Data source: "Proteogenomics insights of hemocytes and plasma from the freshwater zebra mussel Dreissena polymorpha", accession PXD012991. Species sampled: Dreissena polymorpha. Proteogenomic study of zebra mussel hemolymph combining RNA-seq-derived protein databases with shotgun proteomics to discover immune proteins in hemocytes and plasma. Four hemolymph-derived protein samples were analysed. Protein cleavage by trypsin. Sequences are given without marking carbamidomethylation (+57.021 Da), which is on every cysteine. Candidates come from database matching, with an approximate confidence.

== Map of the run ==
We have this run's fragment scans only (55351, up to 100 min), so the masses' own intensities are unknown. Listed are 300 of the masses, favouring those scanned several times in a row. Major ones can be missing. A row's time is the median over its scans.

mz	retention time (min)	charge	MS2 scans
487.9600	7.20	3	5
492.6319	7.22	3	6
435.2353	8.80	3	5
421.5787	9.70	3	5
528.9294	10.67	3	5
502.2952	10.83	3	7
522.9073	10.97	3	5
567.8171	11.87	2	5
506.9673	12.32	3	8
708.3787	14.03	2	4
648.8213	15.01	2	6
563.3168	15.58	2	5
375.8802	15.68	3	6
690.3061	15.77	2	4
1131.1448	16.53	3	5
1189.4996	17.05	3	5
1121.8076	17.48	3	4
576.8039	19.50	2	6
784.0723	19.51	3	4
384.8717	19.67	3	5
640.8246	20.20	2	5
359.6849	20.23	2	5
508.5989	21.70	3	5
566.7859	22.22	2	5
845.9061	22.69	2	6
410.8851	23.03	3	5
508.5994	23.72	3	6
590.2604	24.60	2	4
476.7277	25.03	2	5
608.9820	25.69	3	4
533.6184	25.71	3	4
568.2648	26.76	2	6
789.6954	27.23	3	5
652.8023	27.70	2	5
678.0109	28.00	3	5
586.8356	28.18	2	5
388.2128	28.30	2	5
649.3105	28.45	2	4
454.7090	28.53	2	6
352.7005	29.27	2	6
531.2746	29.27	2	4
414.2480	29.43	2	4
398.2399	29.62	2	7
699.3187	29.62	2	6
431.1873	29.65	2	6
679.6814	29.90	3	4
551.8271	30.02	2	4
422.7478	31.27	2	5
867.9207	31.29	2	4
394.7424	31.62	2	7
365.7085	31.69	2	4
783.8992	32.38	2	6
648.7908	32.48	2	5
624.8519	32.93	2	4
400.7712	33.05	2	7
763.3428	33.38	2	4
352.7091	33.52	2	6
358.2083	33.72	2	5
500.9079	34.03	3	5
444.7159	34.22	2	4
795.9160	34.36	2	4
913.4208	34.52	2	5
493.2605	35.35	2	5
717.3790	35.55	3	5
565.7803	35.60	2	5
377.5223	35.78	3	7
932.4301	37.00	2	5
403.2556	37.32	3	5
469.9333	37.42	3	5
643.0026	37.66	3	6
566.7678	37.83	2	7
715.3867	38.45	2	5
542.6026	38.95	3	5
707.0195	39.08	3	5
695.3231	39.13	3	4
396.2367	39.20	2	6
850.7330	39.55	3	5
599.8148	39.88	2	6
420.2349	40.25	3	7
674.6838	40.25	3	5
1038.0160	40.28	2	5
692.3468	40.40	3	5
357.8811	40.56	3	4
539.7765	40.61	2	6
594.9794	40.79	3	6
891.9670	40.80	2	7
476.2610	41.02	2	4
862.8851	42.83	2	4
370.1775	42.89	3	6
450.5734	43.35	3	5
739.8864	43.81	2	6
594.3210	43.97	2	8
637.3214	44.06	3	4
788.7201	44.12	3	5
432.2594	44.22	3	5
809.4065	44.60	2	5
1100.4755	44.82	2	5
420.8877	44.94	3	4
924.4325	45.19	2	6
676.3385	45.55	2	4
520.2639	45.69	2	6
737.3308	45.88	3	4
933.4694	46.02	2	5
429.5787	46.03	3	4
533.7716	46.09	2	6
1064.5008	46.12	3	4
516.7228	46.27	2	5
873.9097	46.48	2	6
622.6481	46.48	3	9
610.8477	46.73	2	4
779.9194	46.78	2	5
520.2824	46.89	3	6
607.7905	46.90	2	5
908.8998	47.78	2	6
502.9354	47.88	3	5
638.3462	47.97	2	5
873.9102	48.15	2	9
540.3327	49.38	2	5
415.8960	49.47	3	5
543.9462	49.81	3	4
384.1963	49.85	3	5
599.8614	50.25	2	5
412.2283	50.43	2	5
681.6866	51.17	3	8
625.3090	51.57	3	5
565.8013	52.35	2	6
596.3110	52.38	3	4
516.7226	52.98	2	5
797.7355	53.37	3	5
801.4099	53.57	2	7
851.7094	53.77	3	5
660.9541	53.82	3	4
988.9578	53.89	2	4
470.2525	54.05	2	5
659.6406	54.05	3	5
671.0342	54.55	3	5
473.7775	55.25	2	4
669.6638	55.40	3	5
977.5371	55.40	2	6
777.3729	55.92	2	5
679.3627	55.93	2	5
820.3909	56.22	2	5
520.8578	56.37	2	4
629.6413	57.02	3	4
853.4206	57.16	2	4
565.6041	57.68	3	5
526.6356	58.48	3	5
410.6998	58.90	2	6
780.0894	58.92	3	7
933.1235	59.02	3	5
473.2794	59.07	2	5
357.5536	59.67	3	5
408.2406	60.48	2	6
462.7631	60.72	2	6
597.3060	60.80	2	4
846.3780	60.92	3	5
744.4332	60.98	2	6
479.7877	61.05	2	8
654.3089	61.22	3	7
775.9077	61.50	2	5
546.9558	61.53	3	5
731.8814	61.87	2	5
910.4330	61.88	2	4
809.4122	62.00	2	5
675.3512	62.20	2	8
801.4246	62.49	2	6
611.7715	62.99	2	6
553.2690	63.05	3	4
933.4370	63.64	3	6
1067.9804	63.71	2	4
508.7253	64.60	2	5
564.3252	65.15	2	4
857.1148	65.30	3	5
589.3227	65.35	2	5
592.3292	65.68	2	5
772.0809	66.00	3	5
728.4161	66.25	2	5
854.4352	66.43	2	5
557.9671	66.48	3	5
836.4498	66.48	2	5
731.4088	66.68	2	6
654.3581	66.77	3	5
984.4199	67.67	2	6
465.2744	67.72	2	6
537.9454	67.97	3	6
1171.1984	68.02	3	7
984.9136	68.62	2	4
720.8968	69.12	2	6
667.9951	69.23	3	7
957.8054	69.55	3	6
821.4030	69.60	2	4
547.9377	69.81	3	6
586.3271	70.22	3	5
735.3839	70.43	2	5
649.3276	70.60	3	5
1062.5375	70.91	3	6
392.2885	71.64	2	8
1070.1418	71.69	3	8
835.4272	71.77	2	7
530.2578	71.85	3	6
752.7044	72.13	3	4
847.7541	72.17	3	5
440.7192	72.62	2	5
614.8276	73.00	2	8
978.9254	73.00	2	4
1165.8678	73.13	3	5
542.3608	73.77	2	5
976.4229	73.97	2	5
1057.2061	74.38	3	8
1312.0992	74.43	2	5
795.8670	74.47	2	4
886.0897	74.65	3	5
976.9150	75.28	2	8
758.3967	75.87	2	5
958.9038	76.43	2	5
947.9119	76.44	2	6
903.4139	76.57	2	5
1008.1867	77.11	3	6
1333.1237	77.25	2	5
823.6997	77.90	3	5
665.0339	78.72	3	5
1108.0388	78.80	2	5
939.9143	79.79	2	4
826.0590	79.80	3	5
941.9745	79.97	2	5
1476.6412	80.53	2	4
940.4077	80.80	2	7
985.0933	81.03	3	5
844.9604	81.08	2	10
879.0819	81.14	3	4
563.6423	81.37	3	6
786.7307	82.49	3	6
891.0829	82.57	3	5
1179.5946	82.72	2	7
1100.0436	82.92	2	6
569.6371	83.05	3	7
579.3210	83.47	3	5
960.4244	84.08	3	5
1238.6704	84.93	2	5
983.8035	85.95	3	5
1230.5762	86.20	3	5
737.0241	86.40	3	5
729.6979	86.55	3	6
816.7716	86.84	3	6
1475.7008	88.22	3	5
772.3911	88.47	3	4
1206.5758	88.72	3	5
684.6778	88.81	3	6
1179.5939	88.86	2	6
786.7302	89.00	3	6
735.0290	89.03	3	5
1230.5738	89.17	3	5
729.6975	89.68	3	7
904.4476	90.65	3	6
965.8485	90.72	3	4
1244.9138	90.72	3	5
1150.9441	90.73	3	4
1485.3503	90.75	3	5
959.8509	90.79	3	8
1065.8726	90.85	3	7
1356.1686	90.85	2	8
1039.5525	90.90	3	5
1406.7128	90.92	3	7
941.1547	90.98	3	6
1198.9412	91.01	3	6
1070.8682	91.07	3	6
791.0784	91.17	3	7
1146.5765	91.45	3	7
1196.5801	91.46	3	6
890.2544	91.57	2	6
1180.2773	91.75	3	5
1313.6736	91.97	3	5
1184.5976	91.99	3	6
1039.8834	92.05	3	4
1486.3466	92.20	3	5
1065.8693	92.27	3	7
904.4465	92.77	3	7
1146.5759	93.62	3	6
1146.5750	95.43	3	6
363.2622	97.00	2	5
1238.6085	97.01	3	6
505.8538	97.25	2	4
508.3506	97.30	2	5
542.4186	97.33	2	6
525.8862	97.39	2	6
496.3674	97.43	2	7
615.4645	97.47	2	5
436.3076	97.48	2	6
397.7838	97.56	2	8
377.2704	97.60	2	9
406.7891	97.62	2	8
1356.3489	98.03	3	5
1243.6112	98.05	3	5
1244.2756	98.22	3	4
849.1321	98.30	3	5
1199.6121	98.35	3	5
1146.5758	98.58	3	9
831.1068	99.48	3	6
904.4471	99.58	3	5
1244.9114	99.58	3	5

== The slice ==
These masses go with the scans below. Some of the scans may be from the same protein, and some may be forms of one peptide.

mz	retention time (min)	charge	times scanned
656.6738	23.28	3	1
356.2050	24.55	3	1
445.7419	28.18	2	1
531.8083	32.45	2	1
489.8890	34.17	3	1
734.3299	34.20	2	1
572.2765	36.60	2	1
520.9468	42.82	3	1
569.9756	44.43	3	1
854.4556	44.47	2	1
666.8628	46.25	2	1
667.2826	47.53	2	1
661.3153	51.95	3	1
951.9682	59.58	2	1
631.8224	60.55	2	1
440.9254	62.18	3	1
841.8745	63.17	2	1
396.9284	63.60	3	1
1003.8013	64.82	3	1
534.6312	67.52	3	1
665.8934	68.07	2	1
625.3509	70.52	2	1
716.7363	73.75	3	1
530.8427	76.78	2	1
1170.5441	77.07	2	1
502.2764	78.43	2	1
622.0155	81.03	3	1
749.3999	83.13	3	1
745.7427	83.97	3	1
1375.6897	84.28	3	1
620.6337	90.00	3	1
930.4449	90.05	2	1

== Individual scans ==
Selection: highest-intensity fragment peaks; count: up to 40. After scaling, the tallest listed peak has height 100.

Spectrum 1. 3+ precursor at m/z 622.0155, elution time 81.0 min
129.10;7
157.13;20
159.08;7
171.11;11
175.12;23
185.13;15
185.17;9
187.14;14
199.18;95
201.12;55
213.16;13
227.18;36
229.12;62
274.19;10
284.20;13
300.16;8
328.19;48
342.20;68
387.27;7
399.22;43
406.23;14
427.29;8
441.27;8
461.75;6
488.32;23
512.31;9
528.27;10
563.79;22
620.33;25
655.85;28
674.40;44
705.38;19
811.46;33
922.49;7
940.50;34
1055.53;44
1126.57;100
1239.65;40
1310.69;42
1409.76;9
Fragment assignments: 1126.57 is y9; 199.18 is a2; 342.20 is b3; 229.12 is LD internal; 201.12 is LD-CO internal; 328.19 is DIV internal; 674.40 is y5; 1055.53 is y8; 399.22 is DIVA internal; 1310.69 is y11; 1239.65 is y10; 227.18 is b2; 940.50 is y7; 811.46 is y6; 655.85 is y11++; 620.33 is y10++; 488.32 is y4; 175.12 is y1; 563.79 is y9++; 157.13 is AI-CO internal; 705.38 is y12++; 185.13 is AI internal; 406.23 is y6++; 284.20 is IVA internal; 213.16 is IV internal; 171.11 is VA internal; 274.19 is y2; 528.27 is y8++; 1409.76 is y12; 185.17 is IV-CO internal; 300.16 is IAD internal; 441.27 is LDIV internal; 922.49 is y7-H2O; 387.27 is y3; 461.75 is y7-H2O++
Peptide candidates: {"ILDIVAIADEHWTIVR": "very high"}

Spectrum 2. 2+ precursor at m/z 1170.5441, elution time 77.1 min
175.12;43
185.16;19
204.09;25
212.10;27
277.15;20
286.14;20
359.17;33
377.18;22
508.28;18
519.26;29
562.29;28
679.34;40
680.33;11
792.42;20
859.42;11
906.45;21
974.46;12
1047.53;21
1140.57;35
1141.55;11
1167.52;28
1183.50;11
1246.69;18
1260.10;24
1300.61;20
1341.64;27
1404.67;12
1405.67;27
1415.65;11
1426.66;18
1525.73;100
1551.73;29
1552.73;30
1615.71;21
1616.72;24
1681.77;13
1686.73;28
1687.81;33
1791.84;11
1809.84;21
Fragment assignments: 679.34 is y6; 1140.57 is y10; 359.17 is b3-H2O; 1686.73 is y15; 1616.72 is y14 M+1; 377.18 is b3; 1615.71 is y14; 906.45 is y8; 792.42 is y7; 1300.61 is y11; 508.28 is y4
Peptide candidates: {"FTQYLASNNCSFNLGNFVDK via the M+1 peak": "high"}

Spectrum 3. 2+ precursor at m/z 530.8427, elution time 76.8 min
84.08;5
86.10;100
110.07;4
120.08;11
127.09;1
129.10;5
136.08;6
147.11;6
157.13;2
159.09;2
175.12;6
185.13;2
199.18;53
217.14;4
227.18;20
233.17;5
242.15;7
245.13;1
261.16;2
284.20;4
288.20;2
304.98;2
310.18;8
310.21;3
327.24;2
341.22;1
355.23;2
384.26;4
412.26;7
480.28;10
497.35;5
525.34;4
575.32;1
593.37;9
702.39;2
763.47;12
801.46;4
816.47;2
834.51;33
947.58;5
Fragment assignments: 86.10 is Imm-L/I; 199.18 is a2; 834.51 is y8; 227.18 is b2; 763.47 is y7; 480.28 is y4; 593.37 is y5; 310.18 is y2; 242.15 is LAG internal; 147.11 is y1; 136.08 is Imm-Y; 129.10 is y1-H2O; 947.58 is y9; 84.08 is Imm-K-NH3; 284.20 is GIL internal; 327.24 is a4; 157.13 is LA-CO internal; 185.13 is LA internal; 355.23 is b4; 341.22 is GILG internal
Peptide candidates: {"ILAGILGLYK": "very high"}

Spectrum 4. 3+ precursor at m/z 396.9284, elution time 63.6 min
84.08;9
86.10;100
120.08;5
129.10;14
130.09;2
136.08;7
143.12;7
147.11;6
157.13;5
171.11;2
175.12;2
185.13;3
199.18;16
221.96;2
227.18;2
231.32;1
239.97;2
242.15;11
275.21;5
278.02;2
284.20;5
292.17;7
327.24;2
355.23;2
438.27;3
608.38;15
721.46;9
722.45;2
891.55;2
Compared with scan 3, this peptide measures about 128.09 Da heavier. Recurring here: scan 3's b2, b4 and y1. Shifted by that mass: that scan's y2 to 438.27 (y3 here), y4 to 608.38 (y5 here), y5 to 721.46 (y6 here), y7 to 891.55 (y8 here).
Fragment assignments: 86.10 is Imm-L/I; 199.18 is a2; 608.38 is y5; 129.10 is y1-H2O; 242.15 is LAG internal; 721.46 is y6; 84.08 is Imm-K-NH3; 143.12 is GI-CO internal; 292.17 is YK internal; 136.08 is Imm-Y; 147.11 is y1; 275.21 is y2; 157.13 is LA-CO internal; 284.20 is GIL internal; 438.27 is y3; 185.13 is LA internal; 891.55 is y8; 130.09 is y1-NH3; 227.18 is b2; 327.24 is a4; 171.11 is GI internal; 355.23 is b4
Peptide candidates: {"ILAGILGLYKK": "very high"}

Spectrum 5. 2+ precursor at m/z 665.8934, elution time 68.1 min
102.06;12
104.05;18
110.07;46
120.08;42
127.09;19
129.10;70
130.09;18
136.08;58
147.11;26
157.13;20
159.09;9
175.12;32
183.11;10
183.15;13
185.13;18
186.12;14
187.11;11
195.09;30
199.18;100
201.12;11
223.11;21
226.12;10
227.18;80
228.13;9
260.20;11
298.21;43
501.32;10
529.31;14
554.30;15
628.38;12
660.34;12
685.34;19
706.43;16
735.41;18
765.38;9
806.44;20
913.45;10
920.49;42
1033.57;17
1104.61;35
Fragment assignments: 199.18 is a2; 227.18 is b2; 129.10 is y1-H2O; 298.21 is b3; 920.49 is y8; 1104.61 is y10; 147.11 is y1; 806.44 is y7; 157.13 is LA-CO internal; 185.13 is LA internal; 735.41 is y6; 130.09 is y1-NH3; 1033.57 is y9; 260.20 is y2; 228.13 is LN internal
Peptide candidates: {"LLALNACTTLIK": "very high"}

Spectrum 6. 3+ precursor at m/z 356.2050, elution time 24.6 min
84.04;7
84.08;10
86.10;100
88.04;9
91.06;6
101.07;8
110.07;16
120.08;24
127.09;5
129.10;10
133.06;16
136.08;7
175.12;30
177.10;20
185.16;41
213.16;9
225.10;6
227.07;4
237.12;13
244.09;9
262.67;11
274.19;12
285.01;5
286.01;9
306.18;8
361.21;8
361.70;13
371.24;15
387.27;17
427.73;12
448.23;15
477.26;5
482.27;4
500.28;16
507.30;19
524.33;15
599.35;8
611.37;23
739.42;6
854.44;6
Fragment assignments: 86.10 is Imm-L/I; 185.16 is a2; 175.12 is y1; 507.30 is y4-NH3; 387.27 is y3; 110.07 is Imm-H; 524.33 is y4; 361.70 is y6-NH3++; 274.19 is y2; 427.73 is y7++; 262.67 is y4++; 244.09 is DQ internal; 88.04 is Imm-D; 213.16 is b2; 306.18 is y5++; 101.07 is Imm-Q; 361.21 is y6-H2O++; 84.04 is Imm-Q-NH3; 739.42 is y6; 854.44 is y7; 225.10 is SH internal; 477.26 is y8++
Peptide candidates: {"LVDQSHIVR": "very high"}

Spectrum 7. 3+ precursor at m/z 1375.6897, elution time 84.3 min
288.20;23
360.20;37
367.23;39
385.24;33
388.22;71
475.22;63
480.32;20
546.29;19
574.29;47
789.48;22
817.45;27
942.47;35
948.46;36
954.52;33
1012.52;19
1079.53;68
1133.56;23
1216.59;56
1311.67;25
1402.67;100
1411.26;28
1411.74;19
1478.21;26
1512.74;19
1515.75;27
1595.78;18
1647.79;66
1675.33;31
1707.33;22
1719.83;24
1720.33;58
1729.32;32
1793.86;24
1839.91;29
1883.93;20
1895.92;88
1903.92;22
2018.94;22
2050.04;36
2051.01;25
Fragment assignments: no assignments
Peptide candidates: none found

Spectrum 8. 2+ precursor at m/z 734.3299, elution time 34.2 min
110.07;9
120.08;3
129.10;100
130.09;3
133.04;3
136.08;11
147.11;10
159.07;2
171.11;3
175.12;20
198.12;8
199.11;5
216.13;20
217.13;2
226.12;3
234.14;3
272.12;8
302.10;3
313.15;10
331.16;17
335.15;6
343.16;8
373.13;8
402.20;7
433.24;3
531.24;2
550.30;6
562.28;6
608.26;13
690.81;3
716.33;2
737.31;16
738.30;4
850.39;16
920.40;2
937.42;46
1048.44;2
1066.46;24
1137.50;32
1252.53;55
Fragment assignments: 1252.53 is y10; 937.42 is y7; 1137.50 is y9; 1066.46 is y8; 216.13 is b2; 175.12 is y1; 331.16 is b3; 737.31 is y5; 850.39 is y6; 608.26 is y4; 313.15 is b3-H2O; 198.12 is b2-H2O; 402.20 is b4; 335.15 is y2; 199.11 is b2-NH3; 133.04 is Imm-C(cam); 690.81 is y11++; 920.40 is y7-NH3; 1048.44 is y8-H2O; 531.24 is b5
Peptide candidates: {"SKDAESLECLCR": "very high"}

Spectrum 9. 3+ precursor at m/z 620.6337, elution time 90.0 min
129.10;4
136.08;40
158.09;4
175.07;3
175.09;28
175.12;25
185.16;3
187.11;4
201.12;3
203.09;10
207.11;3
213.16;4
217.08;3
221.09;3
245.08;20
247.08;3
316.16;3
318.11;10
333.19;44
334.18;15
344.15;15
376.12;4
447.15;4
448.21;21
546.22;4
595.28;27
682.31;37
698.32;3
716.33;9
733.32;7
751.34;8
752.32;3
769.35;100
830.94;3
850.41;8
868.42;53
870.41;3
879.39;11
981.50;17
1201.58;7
Fragment assignments: 769.35 is y7; 868.42 is y8; 333.19 is y3; 136.08 is Imm-Y; 682.31 is y6; 175.09 is a2; 595.28 is y5; 175.12 is y1; 448.21 is y4; 245.08 is DE internal; 981.50 is y9; 344.15 is DEV internal; 334.18 is LGY internal; 879.39 is b8; 203.09 is b2; 318.11 is b3; 716.33 is b7; 850.41 is y8-H2O; 751.34 is y7-H2O; 1201.58 is y11; 447.15 is b4; 213.16 is VL internal; 158.09 is y1-NH3; 187.11 is VS internal; 376.12 is MDE internal; 546.22 is b5; 698.32 is b7-H2O; 247.08 is MD internal; 185.16 is VL-CO internal; 752.32 is y7-NH3; 316.16 is y3-NH3; 217.08 is DE-CO internal; 221.09 is GY internal
Peptide candidates: {"AMDEVLGYIVSSFDSAR": "very high"}

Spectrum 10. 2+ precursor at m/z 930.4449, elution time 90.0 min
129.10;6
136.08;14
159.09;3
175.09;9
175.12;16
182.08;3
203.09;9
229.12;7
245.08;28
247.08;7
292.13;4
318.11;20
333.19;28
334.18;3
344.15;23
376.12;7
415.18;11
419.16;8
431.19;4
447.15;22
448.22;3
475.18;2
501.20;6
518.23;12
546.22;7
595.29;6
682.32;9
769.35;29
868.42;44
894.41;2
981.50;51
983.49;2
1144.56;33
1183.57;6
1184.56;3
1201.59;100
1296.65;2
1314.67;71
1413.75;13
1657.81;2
Same neutral mass as scan 9, in a different charge state and at about the same time. Recurring here: scan 9's y3, y4, y5, y6, y7, y8, y9 and y11.
Fragment assignments: 1201.59 is y11; 1314.67 is y12; 981.50 is y9; 868.42 is y8; 1144.56 is y10; 769.35 is y7; 333.19 is y3; 245.08 is DE internal; 344.15 is DEV internal; 447.15 is b4; 318.11 is b3; 175.12 is y1; 136.08 is Imm-Y; 1413.75 is y13; 518.23 is a5; 175.09 is a2; 682.32 is y6; 203.09 is b2; 419.16 is a4; 247.08 is MD internal; 546.22 is b5; 229.12 is EV internal; 376.12 is MDE internal; 1183.57 is y11-H2O; 595.29 is y5; 431.19 is y4-NH3; 1184.56 is y11-NH3; 334.18 is LGY internal; 448.22 is y4; 475.18 is MDEV internal; 1657.81 is y15; 1296.65 is y12-H2O
Peptide candidates: {"AMDEVLGYIVSSFDSAR": "very high"}

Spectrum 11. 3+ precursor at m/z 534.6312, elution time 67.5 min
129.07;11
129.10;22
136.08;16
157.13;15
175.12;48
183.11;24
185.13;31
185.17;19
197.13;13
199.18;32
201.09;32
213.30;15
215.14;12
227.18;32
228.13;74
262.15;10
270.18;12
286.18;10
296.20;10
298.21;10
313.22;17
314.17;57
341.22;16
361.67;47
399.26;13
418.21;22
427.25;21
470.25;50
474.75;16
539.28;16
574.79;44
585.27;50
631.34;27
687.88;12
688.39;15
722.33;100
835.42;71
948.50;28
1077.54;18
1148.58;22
Fragment assignments: 722.33 is y6; 228.13 is b3; 835.42 is y7; 314.17 is LAE internal; 585.27 is y5; 470.25 is y4; 175.12 is y1; 361.67 is y6++; 574.79 is y10++; 199.18 is LL-CO internal; 201.09 is AE internal; 227.18 is LL internal; 185.13 is LA internal; 948.50 is y8; 631.34 is y11++; 1148.58 is y10; 418.21 is y7++; 427.25 is LLAE internal; 1077.54 is y9; 313.22 is a4; 341.22 is b4; 539.28 is y9++; 474.75 is y8++; 688.39 is y12++ M+1; 157.13 is LA-CO internal; 687.88 is y12++; 270.18 is GVL internal; 129.07 is b2; 298.21 is LLA internal
Peptide candidates: {"AGVLLAEILHDASHR": "very high"}

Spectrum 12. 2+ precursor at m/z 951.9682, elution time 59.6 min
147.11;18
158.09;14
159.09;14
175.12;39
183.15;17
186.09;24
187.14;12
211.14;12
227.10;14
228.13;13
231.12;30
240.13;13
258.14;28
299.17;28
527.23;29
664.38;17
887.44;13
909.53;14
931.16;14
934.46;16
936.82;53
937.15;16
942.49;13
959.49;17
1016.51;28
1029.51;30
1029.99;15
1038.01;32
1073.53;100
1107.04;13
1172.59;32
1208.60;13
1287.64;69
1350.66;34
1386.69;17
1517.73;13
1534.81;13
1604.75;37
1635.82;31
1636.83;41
Fragment assignments: 1073.53 is y12; 1287.64 is y14; 175.12 is y1; 1604.75 is y17; 1172.59 is y13; 1016.51 is y11; 299.17 is b3; 186.09 is b2; 959.49 is y10; 1386.69 is y15; 158.09 is a2; 887.44 is b9; 1517.73 is y16; 228.13 is NI internal
Peptide candidates: {"NALSMVDVGGPSGTGGNITR": "very high"}

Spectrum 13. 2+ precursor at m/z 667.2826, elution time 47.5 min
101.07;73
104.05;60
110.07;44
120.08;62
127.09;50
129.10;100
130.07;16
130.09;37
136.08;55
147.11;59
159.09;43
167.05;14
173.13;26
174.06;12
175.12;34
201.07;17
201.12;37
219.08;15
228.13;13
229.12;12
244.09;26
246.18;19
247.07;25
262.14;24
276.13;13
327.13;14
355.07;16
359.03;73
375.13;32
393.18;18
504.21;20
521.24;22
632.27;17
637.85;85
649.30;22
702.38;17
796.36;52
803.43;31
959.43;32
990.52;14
Fragment assignments: 129.10 is y1-H2O; 101.07 is Imm-Q; 120.08 is Imm-F; 104.05 is Imm-M; 147.11 is y1; 136.08 is Imm-Y; 796.36 is y6; 130.09 is y1-NH3; 375.13 is b3; 959.43 is y7; 244.09 is DQ internal; 247.07 is b2; 262.14 is y2; 649.30 is y5; 521.24 is y4; 504.21 is y4-NH3; 393.18 is y3; 632.27 is y5-NH3; 219.08 is a2; 276.13 is FQ internal
Peptide candidates: {"MDQYFQQMDK": "very high"}

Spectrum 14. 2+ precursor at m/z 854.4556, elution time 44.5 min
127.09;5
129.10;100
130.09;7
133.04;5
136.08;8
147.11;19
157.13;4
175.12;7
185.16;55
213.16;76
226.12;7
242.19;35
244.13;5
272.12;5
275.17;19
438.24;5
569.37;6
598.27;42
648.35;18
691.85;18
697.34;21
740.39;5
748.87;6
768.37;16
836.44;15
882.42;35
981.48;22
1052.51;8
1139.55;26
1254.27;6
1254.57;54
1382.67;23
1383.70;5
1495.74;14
Fragment assignments: 129.10 is y1-H2O; 213.16 is b2; 185.16 is a2; 1254.57 is y12; 598.27 is y5; 242.19 is IK internal; 882.42 is y8; 1139.55 is y11; 1382.67 is y13; 981.48 is y9; 697.34 is y6; 275.17 is y3; 147.11 is y1; 691.85 is y13++; 768.37 is y7; 1495.74 is y14; 136.08 is Imm-Y; 1052.51 is y10; 130.09 is y1-NH3; 569.37 is b5; 438.24 is y4; 133.04 is Imm-C(cam); 244.13 is KD internal
Peptide candidates: {"IVIKDSAVNAVCYGAK": "very high"}

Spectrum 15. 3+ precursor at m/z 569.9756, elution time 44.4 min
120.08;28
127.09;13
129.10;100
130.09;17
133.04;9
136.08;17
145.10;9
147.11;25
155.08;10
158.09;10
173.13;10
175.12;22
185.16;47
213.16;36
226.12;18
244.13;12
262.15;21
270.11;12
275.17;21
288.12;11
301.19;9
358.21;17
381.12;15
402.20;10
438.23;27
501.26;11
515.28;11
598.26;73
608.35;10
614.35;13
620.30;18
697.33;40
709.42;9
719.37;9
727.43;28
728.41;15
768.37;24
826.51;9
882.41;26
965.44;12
The same neutral mass as scan 14, in a different charge state and at about the same time. Recurring here: scan 14's b2, y1, y3, y4, y5, y6, y7 and y8.
Fragment assignments: 129.10 is y1-H2O; 598.26 is y5; 185.16 is a2; 697.33 is y6; 213.16 is b2; 727.43 is b7; 438.23 is y4; 882.41 is y8; 147.11 is y1; 768.37 is y7; 275.17 is y3; 130.09 is y1-NH3; 136.08 is Imm-Y; 381.12 is CYG internal; 244.13 is KD internal; 402.20 is KDSA internal; 133.04 is Imm-C(cam); 709.42 is b7-H2O; 826.51 is b8
Peptide candidates: {"IVIKDSAVNAVCYGAK": "very high"}

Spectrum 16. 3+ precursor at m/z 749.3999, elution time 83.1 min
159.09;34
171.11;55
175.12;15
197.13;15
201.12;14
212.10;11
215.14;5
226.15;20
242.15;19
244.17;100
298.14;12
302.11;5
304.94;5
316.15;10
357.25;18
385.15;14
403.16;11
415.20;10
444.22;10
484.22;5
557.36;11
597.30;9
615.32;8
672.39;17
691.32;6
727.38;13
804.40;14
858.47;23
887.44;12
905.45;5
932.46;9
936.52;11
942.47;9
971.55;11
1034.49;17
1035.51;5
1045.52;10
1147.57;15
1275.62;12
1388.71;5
Fragment assignments: 244.17 is y2; 171.11 is b2; 159.09 is Imm-W; 858.47 is y7; 226.15 is y2-H2O; 242.15 is b3; 357.25 is y3; 672.39 is y6; 197.13 is LT-H2O internal; 201.12 is TV internal; 385.15 is WDT-H2O internal; 298.14 is DTV-H2O internal; 1275.62 is b12; 403.16 is WDT internal; 557.36 is y5; 971.55 is y8; 212.10 is PN internal; 316.15 is DTV internal; 415.20 is LWD internal; 932.46 is b9; 215.14 is LT internal; 1388.71 is b13; 302.11 is WD internal
Peptide candidates: {"GLAPNLHDNLTELWDTVIPK": "high"}

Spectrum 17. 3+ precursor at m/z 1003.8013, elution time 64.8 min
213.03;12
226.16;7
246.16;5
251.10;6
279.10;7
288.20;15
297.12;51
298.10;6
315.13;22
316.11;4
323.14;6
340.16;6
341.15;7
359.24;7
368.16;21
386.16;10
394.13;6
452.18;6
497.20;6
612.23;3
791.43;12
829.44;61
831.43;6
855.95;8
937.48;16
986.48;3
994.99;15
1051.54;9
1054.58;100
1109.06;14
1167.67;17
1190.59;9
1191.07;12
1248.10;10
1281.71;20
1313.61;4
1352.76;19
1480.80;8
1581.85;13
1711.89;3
Fragment assignments: 1054.58 is y9; 829.44 is y7; 297.12 is b3-H2O; 315.13 is b3; 368.16 is b4-H2O; 1281.71 is y11; 1352.76 is y12; 1167.67 is y10; 937.48 is y16++; 994.99 is y17++; 1109.06 is y19++; 1581.85 is y14; 791.43 is y14++; 386.16 is b4; 1248.10 is y21++; 1051.54 is y18++; 1190.59 is y20++; 1480.80 is y13; 855.95 is y15++; 226.16 is PK internal; 359.24 is y3; 279.10 is DY internal; 251.10 is DY-CO internal; 497.20 is b5-H2O; 298.10 is b3-NH3; 394.13 is DYD internal; 246.16 is y2; 986.48 is y17-NH3++; 612.23 is b6-H2O
Peptide candidates: {"EANAEDYDLDYETQANLPKPCNVIAR": "very high"}

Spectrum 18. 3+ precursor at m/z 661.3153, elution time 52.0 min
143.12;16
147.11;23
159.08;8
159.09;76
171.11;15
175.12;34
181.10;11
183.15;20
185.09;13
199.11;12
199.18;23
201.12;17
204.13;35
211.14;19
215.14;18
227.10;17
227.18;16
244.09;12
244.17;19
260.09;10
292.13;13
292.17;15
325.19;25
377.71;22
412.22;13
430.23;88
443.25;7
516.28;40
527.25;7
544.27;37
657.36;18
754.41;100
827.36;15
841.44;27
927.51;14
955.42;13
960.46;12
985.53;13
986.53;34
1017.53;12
Fragment assignments: 754.41 is y7; 430.23 is y4; 159.09 is Imm-W; 544.27 is y5; 204.13 is y2; 841.44 is y8; 325.19 is PLN internal; 147.11 is y1; 377.71 is y7++; 183.15 is PL-CO internal; 211.14 is PL internal; 657.36 is y6; 227.10 is PE internal; 292.17 is b2; 827.36 is b6; 185.09 is SP internal; 412.22 is y4-H2O; 955.42 is b7; 292.13 is YQ internal; 199.11 is PE-CO internal; 244.09 is DQ internal; 527.25 is y5-NH3
Peptide candidates: {"YKYQEDQWSPLNPEGK": "very high"}

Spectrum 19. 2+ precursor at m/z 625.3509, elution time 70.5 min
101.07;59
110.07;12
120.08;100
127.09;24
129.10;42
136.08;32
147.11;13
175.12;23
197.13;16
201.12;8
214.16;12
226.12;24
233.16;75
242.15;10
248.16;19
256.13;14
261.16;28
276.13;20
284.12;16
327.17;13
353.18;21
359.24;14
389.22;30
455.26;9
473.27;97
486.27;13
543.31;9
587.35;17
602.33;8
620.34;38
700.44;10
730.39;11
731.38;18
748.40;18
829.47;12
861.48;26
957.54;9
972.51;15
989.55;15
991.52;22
Fragment assignments: 120.08 is Imm-F; 473.27 is y4; 233.16 is a2; 101.07 is Imm-Q; 129.10 is y1-H2O; 620.34 is y5; 389.22 is b3; 261.16 is b2; 861.48 is y7; 226.12 is PQ internal; 276.13 is FQ internal; 248.16 is y2; 731.38 is y6-NH3; 748.40 is y6; 989.55 is y8; 972.51 is y8-NH3; 147.11 is y1; 486.27 is y8-H2O++; 327.17 is PQT internal; 214.16 is QI-CO internal; 730.39 is y6-H2O; 242.15 is QI internal; 455.26 is y4-H2O; 602.33 is y5-H2O
Peptide candidates: {"LFQIQFPQTK": "very high"}

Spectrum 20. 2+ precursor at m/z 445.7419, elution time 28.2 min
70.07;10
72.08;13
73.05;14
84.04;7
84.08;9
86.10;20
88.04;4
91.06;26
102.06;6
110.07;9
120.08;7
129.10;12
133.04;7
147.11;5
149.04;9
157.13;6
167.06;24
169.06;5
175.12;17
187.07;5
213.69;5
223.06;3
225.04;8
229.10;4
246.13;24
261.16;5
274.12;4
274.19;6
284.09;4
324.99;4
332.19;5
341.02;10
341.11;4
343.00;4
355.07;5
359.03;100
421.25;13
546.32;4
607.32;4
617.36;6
Fragment assignments: 246.13 is a2; 86.10 is Imm-L/I; 129.10 is y1-H2O; 84.08 is Imm-K-NH3; 133.04 is a1; 617.36 is y6; 147.11 is y1; 332.19 is y3; 261.16 is y2; 274.12 is b2; 546.32 is y5
Peptide candidates: {"CLATIANK": "very high"}

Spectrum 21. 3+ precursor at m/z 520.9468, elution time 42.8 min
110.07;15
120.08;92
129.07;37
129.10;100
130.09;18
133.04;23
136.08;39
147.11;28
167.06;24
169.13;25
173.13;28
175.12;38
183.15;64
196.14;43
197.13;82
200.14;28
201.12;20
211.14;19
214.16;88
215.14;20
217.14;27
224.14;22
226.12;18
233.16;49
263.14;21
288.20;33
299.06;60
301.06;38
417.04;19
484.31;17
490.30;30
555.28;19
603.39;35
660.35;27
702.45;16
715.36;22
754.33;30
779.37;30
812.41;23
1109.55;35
Fragment assignments: 129.10 is y1-H2O; 214.16 is a2; 1109.55 is y9; 603.39 is y5; 490.30 is y4; 147.11 is y1; 660.35 is y11++; 133.04 is Imm-C(cam); 224.14 is b2-H2O; 555.28 is y9++; 130.09 is y1-NH3; 702.45 is y6
Peptide candidates: {"QIPLSCCVLTNKK": "very high"}

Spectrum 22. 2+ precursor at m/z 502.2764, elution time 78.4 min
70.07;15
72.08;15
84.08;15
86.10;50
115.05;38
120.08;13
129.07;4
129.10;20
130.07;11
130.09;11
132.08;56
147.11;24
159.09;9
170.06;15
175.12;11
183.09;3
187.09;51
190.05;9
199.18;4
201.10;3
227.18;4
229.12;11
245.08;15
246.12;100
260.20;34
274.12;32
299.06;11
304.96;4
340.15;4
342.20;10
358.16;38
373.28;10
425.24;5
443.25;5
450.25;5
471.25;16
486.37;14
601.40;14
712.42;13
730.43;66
Fragment assignments: 246.12 is a2; 730.43 is y6; 86.10 is Imm-L/I; 358.16 is EDL internal; 260.20 is y2; 274.12 is b2; 147.11 is y1; 129.10 is y1-H2O; 471.25 is EDLL internal; 84.08 is Imm-K-NH3; 245.08 is ED internal; 486.37 is y4; 601.40 is y5; 712.42 is y6-H2O; 229.12 is DL internal; 130.09 is y1-NH3; 373.28 is y3; 342.20 is DLL internal; 159.09 is Imm-W; 450.25 is y7-NH3++; 199.18 is LL-CO internal; 340.15 is EDL-H2O internal; 227.18 is LL internal
Peptide candidates: {"SWEDLLLK": "very high"}

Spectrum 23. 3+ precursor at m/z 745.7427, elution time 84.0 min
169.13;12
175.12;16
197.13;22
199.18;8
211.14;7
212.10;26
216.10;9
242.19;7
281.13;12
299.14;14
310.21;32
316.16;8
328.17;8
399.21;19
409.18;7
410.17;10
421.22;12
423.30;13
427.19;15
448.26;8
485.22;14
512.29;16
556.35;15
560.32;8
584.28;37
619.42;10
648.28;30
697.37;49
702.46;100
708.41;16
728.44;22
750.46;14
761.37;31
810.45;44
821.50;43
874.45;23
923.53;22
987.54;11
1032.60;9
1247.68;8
Fragment assignments: no assignments
Peptide candidates: no reliable match

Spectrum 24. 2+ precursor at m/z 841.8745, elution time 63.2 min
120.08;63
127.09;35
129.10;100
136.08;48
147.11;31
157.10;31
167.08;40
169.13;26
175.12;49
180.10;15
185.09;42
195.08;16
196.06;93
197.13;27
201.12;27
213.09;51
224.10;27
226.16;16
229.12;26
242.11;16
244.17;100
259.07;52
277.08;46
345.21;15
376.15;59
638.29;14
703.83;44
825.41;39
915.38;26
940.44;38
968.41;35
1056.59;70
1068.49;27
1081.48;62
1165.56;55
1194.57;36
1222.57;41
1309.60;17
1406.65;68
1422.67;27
Fragment assignments: 129.10 is y1-H2O; 244.17 is y2; 1406.65 is y14; 120.08 is Imm-F; 1165.56 is y11; 259.07 is b2-H2O; 213.09 is b2-CH4SO; 277.08 is b2; 703.83 is y14++; 1222.57 is y12; 825.41 is y7; 940.44 is y8; 147.11 is y1; 1068.49 is y10; 224.10 is PSG-H2O internal; 1309.60 is y13; 242.11 is PSG internal; 226.16 is y2-H2O; 345.21 is y3
Peptide candidates: {"EM[Oxidation]PSGPGADFADFTPK": "very high"}

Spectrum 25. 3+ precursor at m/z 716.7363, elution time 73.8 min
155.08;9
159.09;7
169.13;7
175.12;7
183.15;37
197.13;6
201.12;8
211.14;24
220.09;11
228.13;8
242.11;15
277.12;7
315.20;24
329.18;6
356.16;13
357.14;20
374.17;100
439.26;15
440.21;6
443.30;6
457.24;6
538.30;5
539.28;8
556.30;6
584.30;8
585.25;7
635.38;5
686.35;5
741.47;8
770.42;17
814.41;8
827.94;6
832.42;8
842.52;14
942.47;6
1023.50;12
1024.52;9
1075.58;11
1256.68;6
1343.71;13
Fragment assignments: 315.20 is y3; 770.42 is y15++; 439.26 is PIID internal; 842.52 is y8; 1343.71 is y13; 741.47 is y7; 201.12 is y2-NH3; 443.30 is y4; 1256.68 is y12; 827.94 is y16++; 635.38 is PIIDPV internal
Peptide candidates: {"GIPIIDPVSGEDITANLKPAK": "high"}

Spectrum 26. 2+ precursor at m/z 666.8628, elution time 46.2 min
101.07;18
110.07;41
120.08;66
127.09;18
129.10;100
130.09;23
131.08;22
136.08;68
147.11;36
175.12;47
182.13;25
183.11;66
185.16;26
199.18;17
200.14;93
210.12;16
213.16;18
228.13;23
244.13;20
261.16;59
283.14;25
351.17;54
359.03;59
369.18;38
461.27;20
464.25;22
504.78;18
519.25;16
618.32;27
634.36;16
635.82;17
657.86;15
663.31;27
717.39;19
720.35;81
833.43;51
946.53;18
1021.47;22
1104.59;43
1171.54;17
Fragment assignments: 129.10 is y1-H2O; 200.14 is a2; 720.35 is y7; 261.16 is y2; 833.43 is y8; 1104.59 is y11; 369.18 is b4-NH3; 147.11 is y1; 228.13 is b2; 130.09 is y1-NH3; 461.27 is y4; 244.13 is y2-NH3; 101.07 is a1; 210.12 is b2-H2O
Peptide candidates: {"QVGTLIGSDSINK via the M+1 peak": "very high"}

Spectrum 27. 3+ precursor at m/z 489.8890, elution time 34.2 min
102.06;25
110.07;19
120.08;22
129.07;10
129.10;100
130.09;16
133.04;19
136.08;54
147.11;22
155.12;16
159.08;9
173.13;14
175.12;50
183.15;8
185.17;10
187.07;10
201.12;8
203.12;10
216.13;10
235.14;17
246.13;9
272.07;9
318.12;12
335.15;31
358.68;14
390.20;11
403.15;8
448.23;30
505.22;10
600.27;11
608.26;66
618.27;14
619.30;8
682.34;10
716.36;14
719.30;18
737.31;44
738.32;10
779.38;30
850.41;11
The same neutral mass as scan 8, in a different charge state and at about the same time. Shared peaks include scan 8's b2, y1, y2, y4 and y5.
Fragment assignments: 608.26 is y4; 175.12 is y1; 737.31 is y5; 335.15 is y2; 448.23 is y3; 102.06 is Imm-E; 133.04 is Imm-C(cam); 719.30 is y5-H2O; 618.27 is b6; 318.12 is y2-NH3; 600.27 is b6-H2O; 216.13 is b2; 403.15 is DAES internal
Peptide candidates: {"SKDAESLECLCR": "very high"}

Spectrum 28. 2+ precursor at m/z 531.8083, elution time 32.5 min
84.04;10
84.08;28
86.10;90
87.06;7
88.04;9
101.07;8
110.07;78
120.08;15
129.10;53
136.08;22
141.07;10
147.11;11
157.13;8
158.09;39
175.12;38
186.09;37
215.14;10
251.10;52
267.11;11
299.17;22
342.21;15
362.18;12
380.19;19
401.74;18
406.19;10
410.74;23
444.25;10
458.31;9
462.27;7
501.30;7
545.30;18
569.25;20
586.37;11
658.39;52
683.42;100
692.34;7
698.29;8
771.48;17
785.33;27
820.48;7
Fragment assignments: 683.42 is y6; 86.10 is Imm-L/I; 110.07 is Imm-H; 158.09 is y1-NH3; 175.12 is y1; 186.09 is QG internal; 410.74 is y7++; 299.17 is QGL internal; 380.19 is b3; 342.21 is y6++; 362.18 is b3-H2O; 267.11 is EH internal; 586.37 is y5; 84.04 is Imm-E-H2O; 215.14 is a2; 458.31 is y4; 101.07 is Imm-Q; 820.48 is y7
Peptide candidates: {"LEHPQGLLR": "very high"}
Another precursor seems to contribute: DYSEYACR/2 at m/z 532.21, with 406.19 is y3; 569.25 is y4; 698.29 is y5; 785.33 is y6

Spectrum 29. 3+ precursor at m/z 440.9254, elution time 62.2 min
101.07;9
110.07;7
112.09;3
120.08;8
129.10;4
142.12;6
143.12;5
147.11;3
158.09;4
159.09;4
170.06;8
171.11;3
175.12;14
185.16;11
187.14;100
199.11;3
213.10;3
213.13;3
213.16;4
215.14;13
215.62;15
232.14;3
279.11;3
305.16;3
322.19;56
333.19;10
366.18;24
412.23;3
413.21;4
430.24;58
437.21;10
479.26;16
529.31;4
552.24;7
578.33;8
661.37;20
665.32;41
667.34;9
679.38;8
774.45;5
Fragment assignments: 430.24 is y4; 366.18 is b3; 661.37 is b6-H2O; 479.26 is b4; 215.62 is y4++; 175.12 is y1; 333.19 is y3; 679.38 is b6; 578.33 is b5; 110.07 is Imm-H; 774.45 is b7-H2O; 158.09 is y1-NH3; 413.21 is y4-NH3; 529.31 is y5; 232.14 is y2; 112.09 is Imm-R-NH3; 412.23 is y4-H2O
Peptide candidates: {"DLHIVTIVPTGR": "very high"}

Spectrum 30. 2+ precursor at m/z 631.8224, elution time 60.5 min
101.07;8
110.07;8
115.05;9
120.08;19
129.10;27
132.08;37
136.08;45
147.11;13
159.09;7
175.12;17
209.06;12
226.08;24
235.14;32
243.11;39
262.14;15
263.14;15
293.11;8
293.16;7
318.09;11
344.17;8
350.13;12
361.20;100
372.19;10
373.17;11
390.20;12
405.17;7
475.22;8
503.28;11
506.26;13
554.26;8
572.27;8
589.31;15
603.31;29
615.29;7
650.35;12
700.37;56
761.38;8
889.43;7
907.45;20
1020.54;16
Fragment assignments: 243.11 is b2; 129.10 is y1-H2O; 226.08 is b2-NH3; 907.45 is y7; 120.08 is Imm-F; 1020.54 is y8; 262.14 is y2; 147.11 is y1; 390.20 is y3; 650.35 is y5; 503.28 is y4; 373.17 is y3-NH3; 372.19 is y3-H2O; 761.38 is y6-NH3; 101.07 is Imm-Q; 405.17 is EQF internal
Peptide candidates: {"NQIEQFLQDK": "very high"}

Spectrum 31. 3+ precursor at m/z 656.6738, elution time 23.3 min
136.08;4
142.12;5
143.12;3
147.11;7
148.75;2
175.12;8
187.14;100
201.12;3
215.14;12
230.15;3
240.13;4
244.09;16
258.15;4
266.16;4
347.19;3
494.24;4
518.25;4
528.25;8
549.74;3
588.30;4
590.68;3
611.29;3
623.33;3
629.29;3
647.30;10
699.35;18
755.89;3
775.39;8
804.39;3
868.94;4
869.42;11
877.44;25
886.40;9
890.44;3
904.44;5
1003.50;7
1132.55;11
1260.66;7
Fragment assignments: 187.14 is a2; 877.44 is y14++; 699.35 is y11++; 244.09 is DQ internal; 215.14 is b2; 1132.55 is y9; 647.30 is y5; 775.39 is y6; 1003.50 is y8; 147.11 is y1; 1260.66 is y10; 904.44 is y7; 258.15 is y2-H2O; 868.94 is y14-NH3++; 266.16 is HK internal; 494.24 is DQIH internal; 518.25 is y4; 588.30 is b10-H2O++; 755.89 is y12++; 629.29 is y5-H2O
Peptide candidates: {"TIDQIHKEVEKENQEK": "very high"}

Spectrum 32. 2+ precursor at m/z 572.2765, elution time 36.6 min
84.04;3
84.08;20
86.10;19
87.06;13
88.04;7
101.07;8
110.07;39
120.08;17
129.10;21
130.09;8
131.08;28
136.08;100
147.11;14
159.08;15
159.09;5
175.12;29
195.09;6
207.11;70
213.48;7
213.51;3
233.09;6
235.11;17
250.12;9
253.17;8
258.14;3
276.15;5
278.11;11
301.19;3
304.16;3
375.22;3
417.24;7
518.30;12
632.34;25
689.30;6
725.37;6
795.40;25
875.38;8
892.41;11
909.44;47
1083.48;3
Fragment assignments: 136.08 is Imm-Y; 207.11 is a2; 909.44 is y7; 175.12 is y1; 632.34 is y5; 795.40 is y6; 86.10 is Imm-L/I; 235.11 is b2; 87.06 is Imm-N; 518.30 is y4; 892.41 is y7-NH3; 278.11 is YN internal; 250.12 is YN-CO internal; 417.24 is y3; 304.16 is y2; 84.04 is Imm-E-H2O
Peptide candidates: {"AYNYNTLER": "very high"}

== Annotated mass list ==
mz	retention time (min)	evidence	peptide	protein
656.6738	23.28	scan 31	TIDQIHKEVEKENQEK	Uncharacterized protein (A0A9D4JS11)
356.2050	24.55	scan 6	LVDQSHIVR	Maestro heat-like repeat-containing protein family member 1 (A0A9D4IM11)
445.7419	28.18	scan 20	CLATIANK	Maestro heat-like repeat-containing protein family member 1 (A0A9D4IM11)
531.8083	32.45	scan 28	LEHPQGLLR	Uncharacterized protein (A0A9D4JS11)
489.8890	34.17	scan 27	SKDAESLECLCR	Uncharacterized protein (A0A9D4JS11)
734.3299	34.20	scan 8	SKDAESLECLCR	Uncharacterized protein (A0A9D4JS11)
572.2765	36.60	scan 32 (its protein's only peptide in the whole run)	AYNYNTLER	Uncharacterized protein (A0A9D4EQ55) (rests on one peptide)
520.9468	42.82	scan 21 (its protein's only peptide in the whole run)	QIPLSCCVLTNKK	Tetraspanin (A0A9D4S070) (rests on one peptide)
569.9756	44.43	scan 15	IVIKDSAVNAVCYGAK	Uncharacterized protein (A0A9D4JF71)
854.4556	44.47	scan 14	IVIKDSAVNAVCYGAK	Uncharacterized protein (A0A9D4JF71)
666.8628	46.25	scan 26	QVGTLIGSDSINK via the M+1 peak	Maestro heat-like repeat-containing protein family member 1 (A0A9D4IM11)
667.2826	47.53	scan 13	MDQYFQQMDK	Uncharacterized protein (A0A9D4JS11)
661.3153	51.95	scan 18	YKYQEDQWSPLNPEGK	Uncharacterized protein (A0A9D4JS11)
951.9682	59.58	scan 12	NALSMVDVGGPSGTGGNITR	Protein phosphatase 1 regulatory subunit 12B (A0A9D4DCT4)
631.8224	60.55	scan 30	NQIEQFLQDK	Uncharacterized protein (A0A9D4JS11)
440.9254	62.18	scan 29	DLHIVTIVPTGR	Protein phosphatase 1 regulatory subunit 12B (A0A9D4DCT4)
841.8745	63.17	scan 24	EM[Oxidation]PSGPGADFADFTPK	Uncharacterized protein (A0A9D4JS11)
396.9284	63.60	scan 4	ILAGILGLYKK	Maestro heat-like repeat-containing protein family member 1 (A0A9D4IM11)
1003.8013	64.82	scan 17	EANAEDYDLDYETQANLPKPCNVIAR	Maestro heat-like repeat-containing protein family member 1 (A0A9D4IM11)
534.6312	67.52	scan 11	AGVLLAEILHDASHR	Uncharacterized protein (A0A9D4JS11)
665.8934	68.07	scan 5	LLALNACTTLIK	Maestro heat-like repeat-containing protein family member 1 (A0A9D4IM11)
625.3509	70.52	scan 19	LFQIQFPQTK	Maestro heat-like repeat-containing protein family member 1 (A0A9D4IM11)
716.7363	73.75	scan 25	GIPIIDPVSGEDITANLKPAK	Uncharacterized protein (A0A9D4JS11)
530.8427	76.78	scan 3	ILAGILGLYK	Maestro heat-like repeat-containing protein family member 1 (A0A9D4IM11)
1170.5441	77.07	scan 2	FTQYLASNNCSFNLGNFVDK via the M+1 peak	ENTH domain-containing protein (A0A9D4CLV6)
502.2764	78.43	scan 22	SWEDLLLK	Maestro heat-like repeat-containing protein family member 1 (A0A9D4IM11)
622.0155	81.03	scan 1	ILDIVAIADEHWTIVR	Ectonucleotide pyrophosphatase/phosphodiesterase family member 5 (A0A9D4RKB4)
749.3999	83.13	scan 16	GLAPNLHDNLTELWDTVIPK	Maestro heat-like repeat-containing protein family member 1 (A0A9D4IM11)
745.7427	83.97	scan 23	unknown	-
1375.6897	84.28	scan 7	unknown	-
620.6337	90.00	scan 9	AMDEVLGYIVSSFDSAR	Ectonucleotide pyrophosphatase/phosphodiesterase family member 5 (A0A9D4RKB4)
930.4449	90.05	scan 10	AMDEVLGYIVSSFDSAR	Ectonucleotide pyrophosphatase/phosphodiesterase family member 5 (A0A9D4RKB4)

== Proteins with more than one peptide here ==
- Scans 1, 9 and 10: 2 peptides of Ectonucleotide pyrophosphatase/phosphodiesterase family member 5 (DPMN_032503, A0A9D4RKB4). These scans cover residues 200-216 and 304-319 of its 424 residues.
- Scans 3, 4, 5, 6, 16, 17, 19, 20, 22 and 26: 10 peptides of Maestro heat-like repeat-containing protein family member 1 (DPMN_177843, A0A9D4IM11). These scans cover residues 276-286, 517-524, 527-552, 576-595, 613-620, 846-857, 1116-1125, 1402-1410 and 1550-1562 of its 1670 residues.
- Scans 8, 11, 13, 18, 24, 25, 27, 28, 30 and 31: 9 peptides of Uncharacterized protein (DPMN_123942, A0A9D4JS11). These scans cover residues 198-218, 592-607, 653-668, 908-919, 937-946, 983-998, 1345-1359, 1383-1392 and 1511-1519 of its 1570 residues.
- Scans 12 and 29: 2 peptides of Protein phosphatase 1 regulatory subunit 12B (DPMN_180889, A0A9D4DCT4). These scans cover residues 304-315 and 936-955 of its 1030 residues.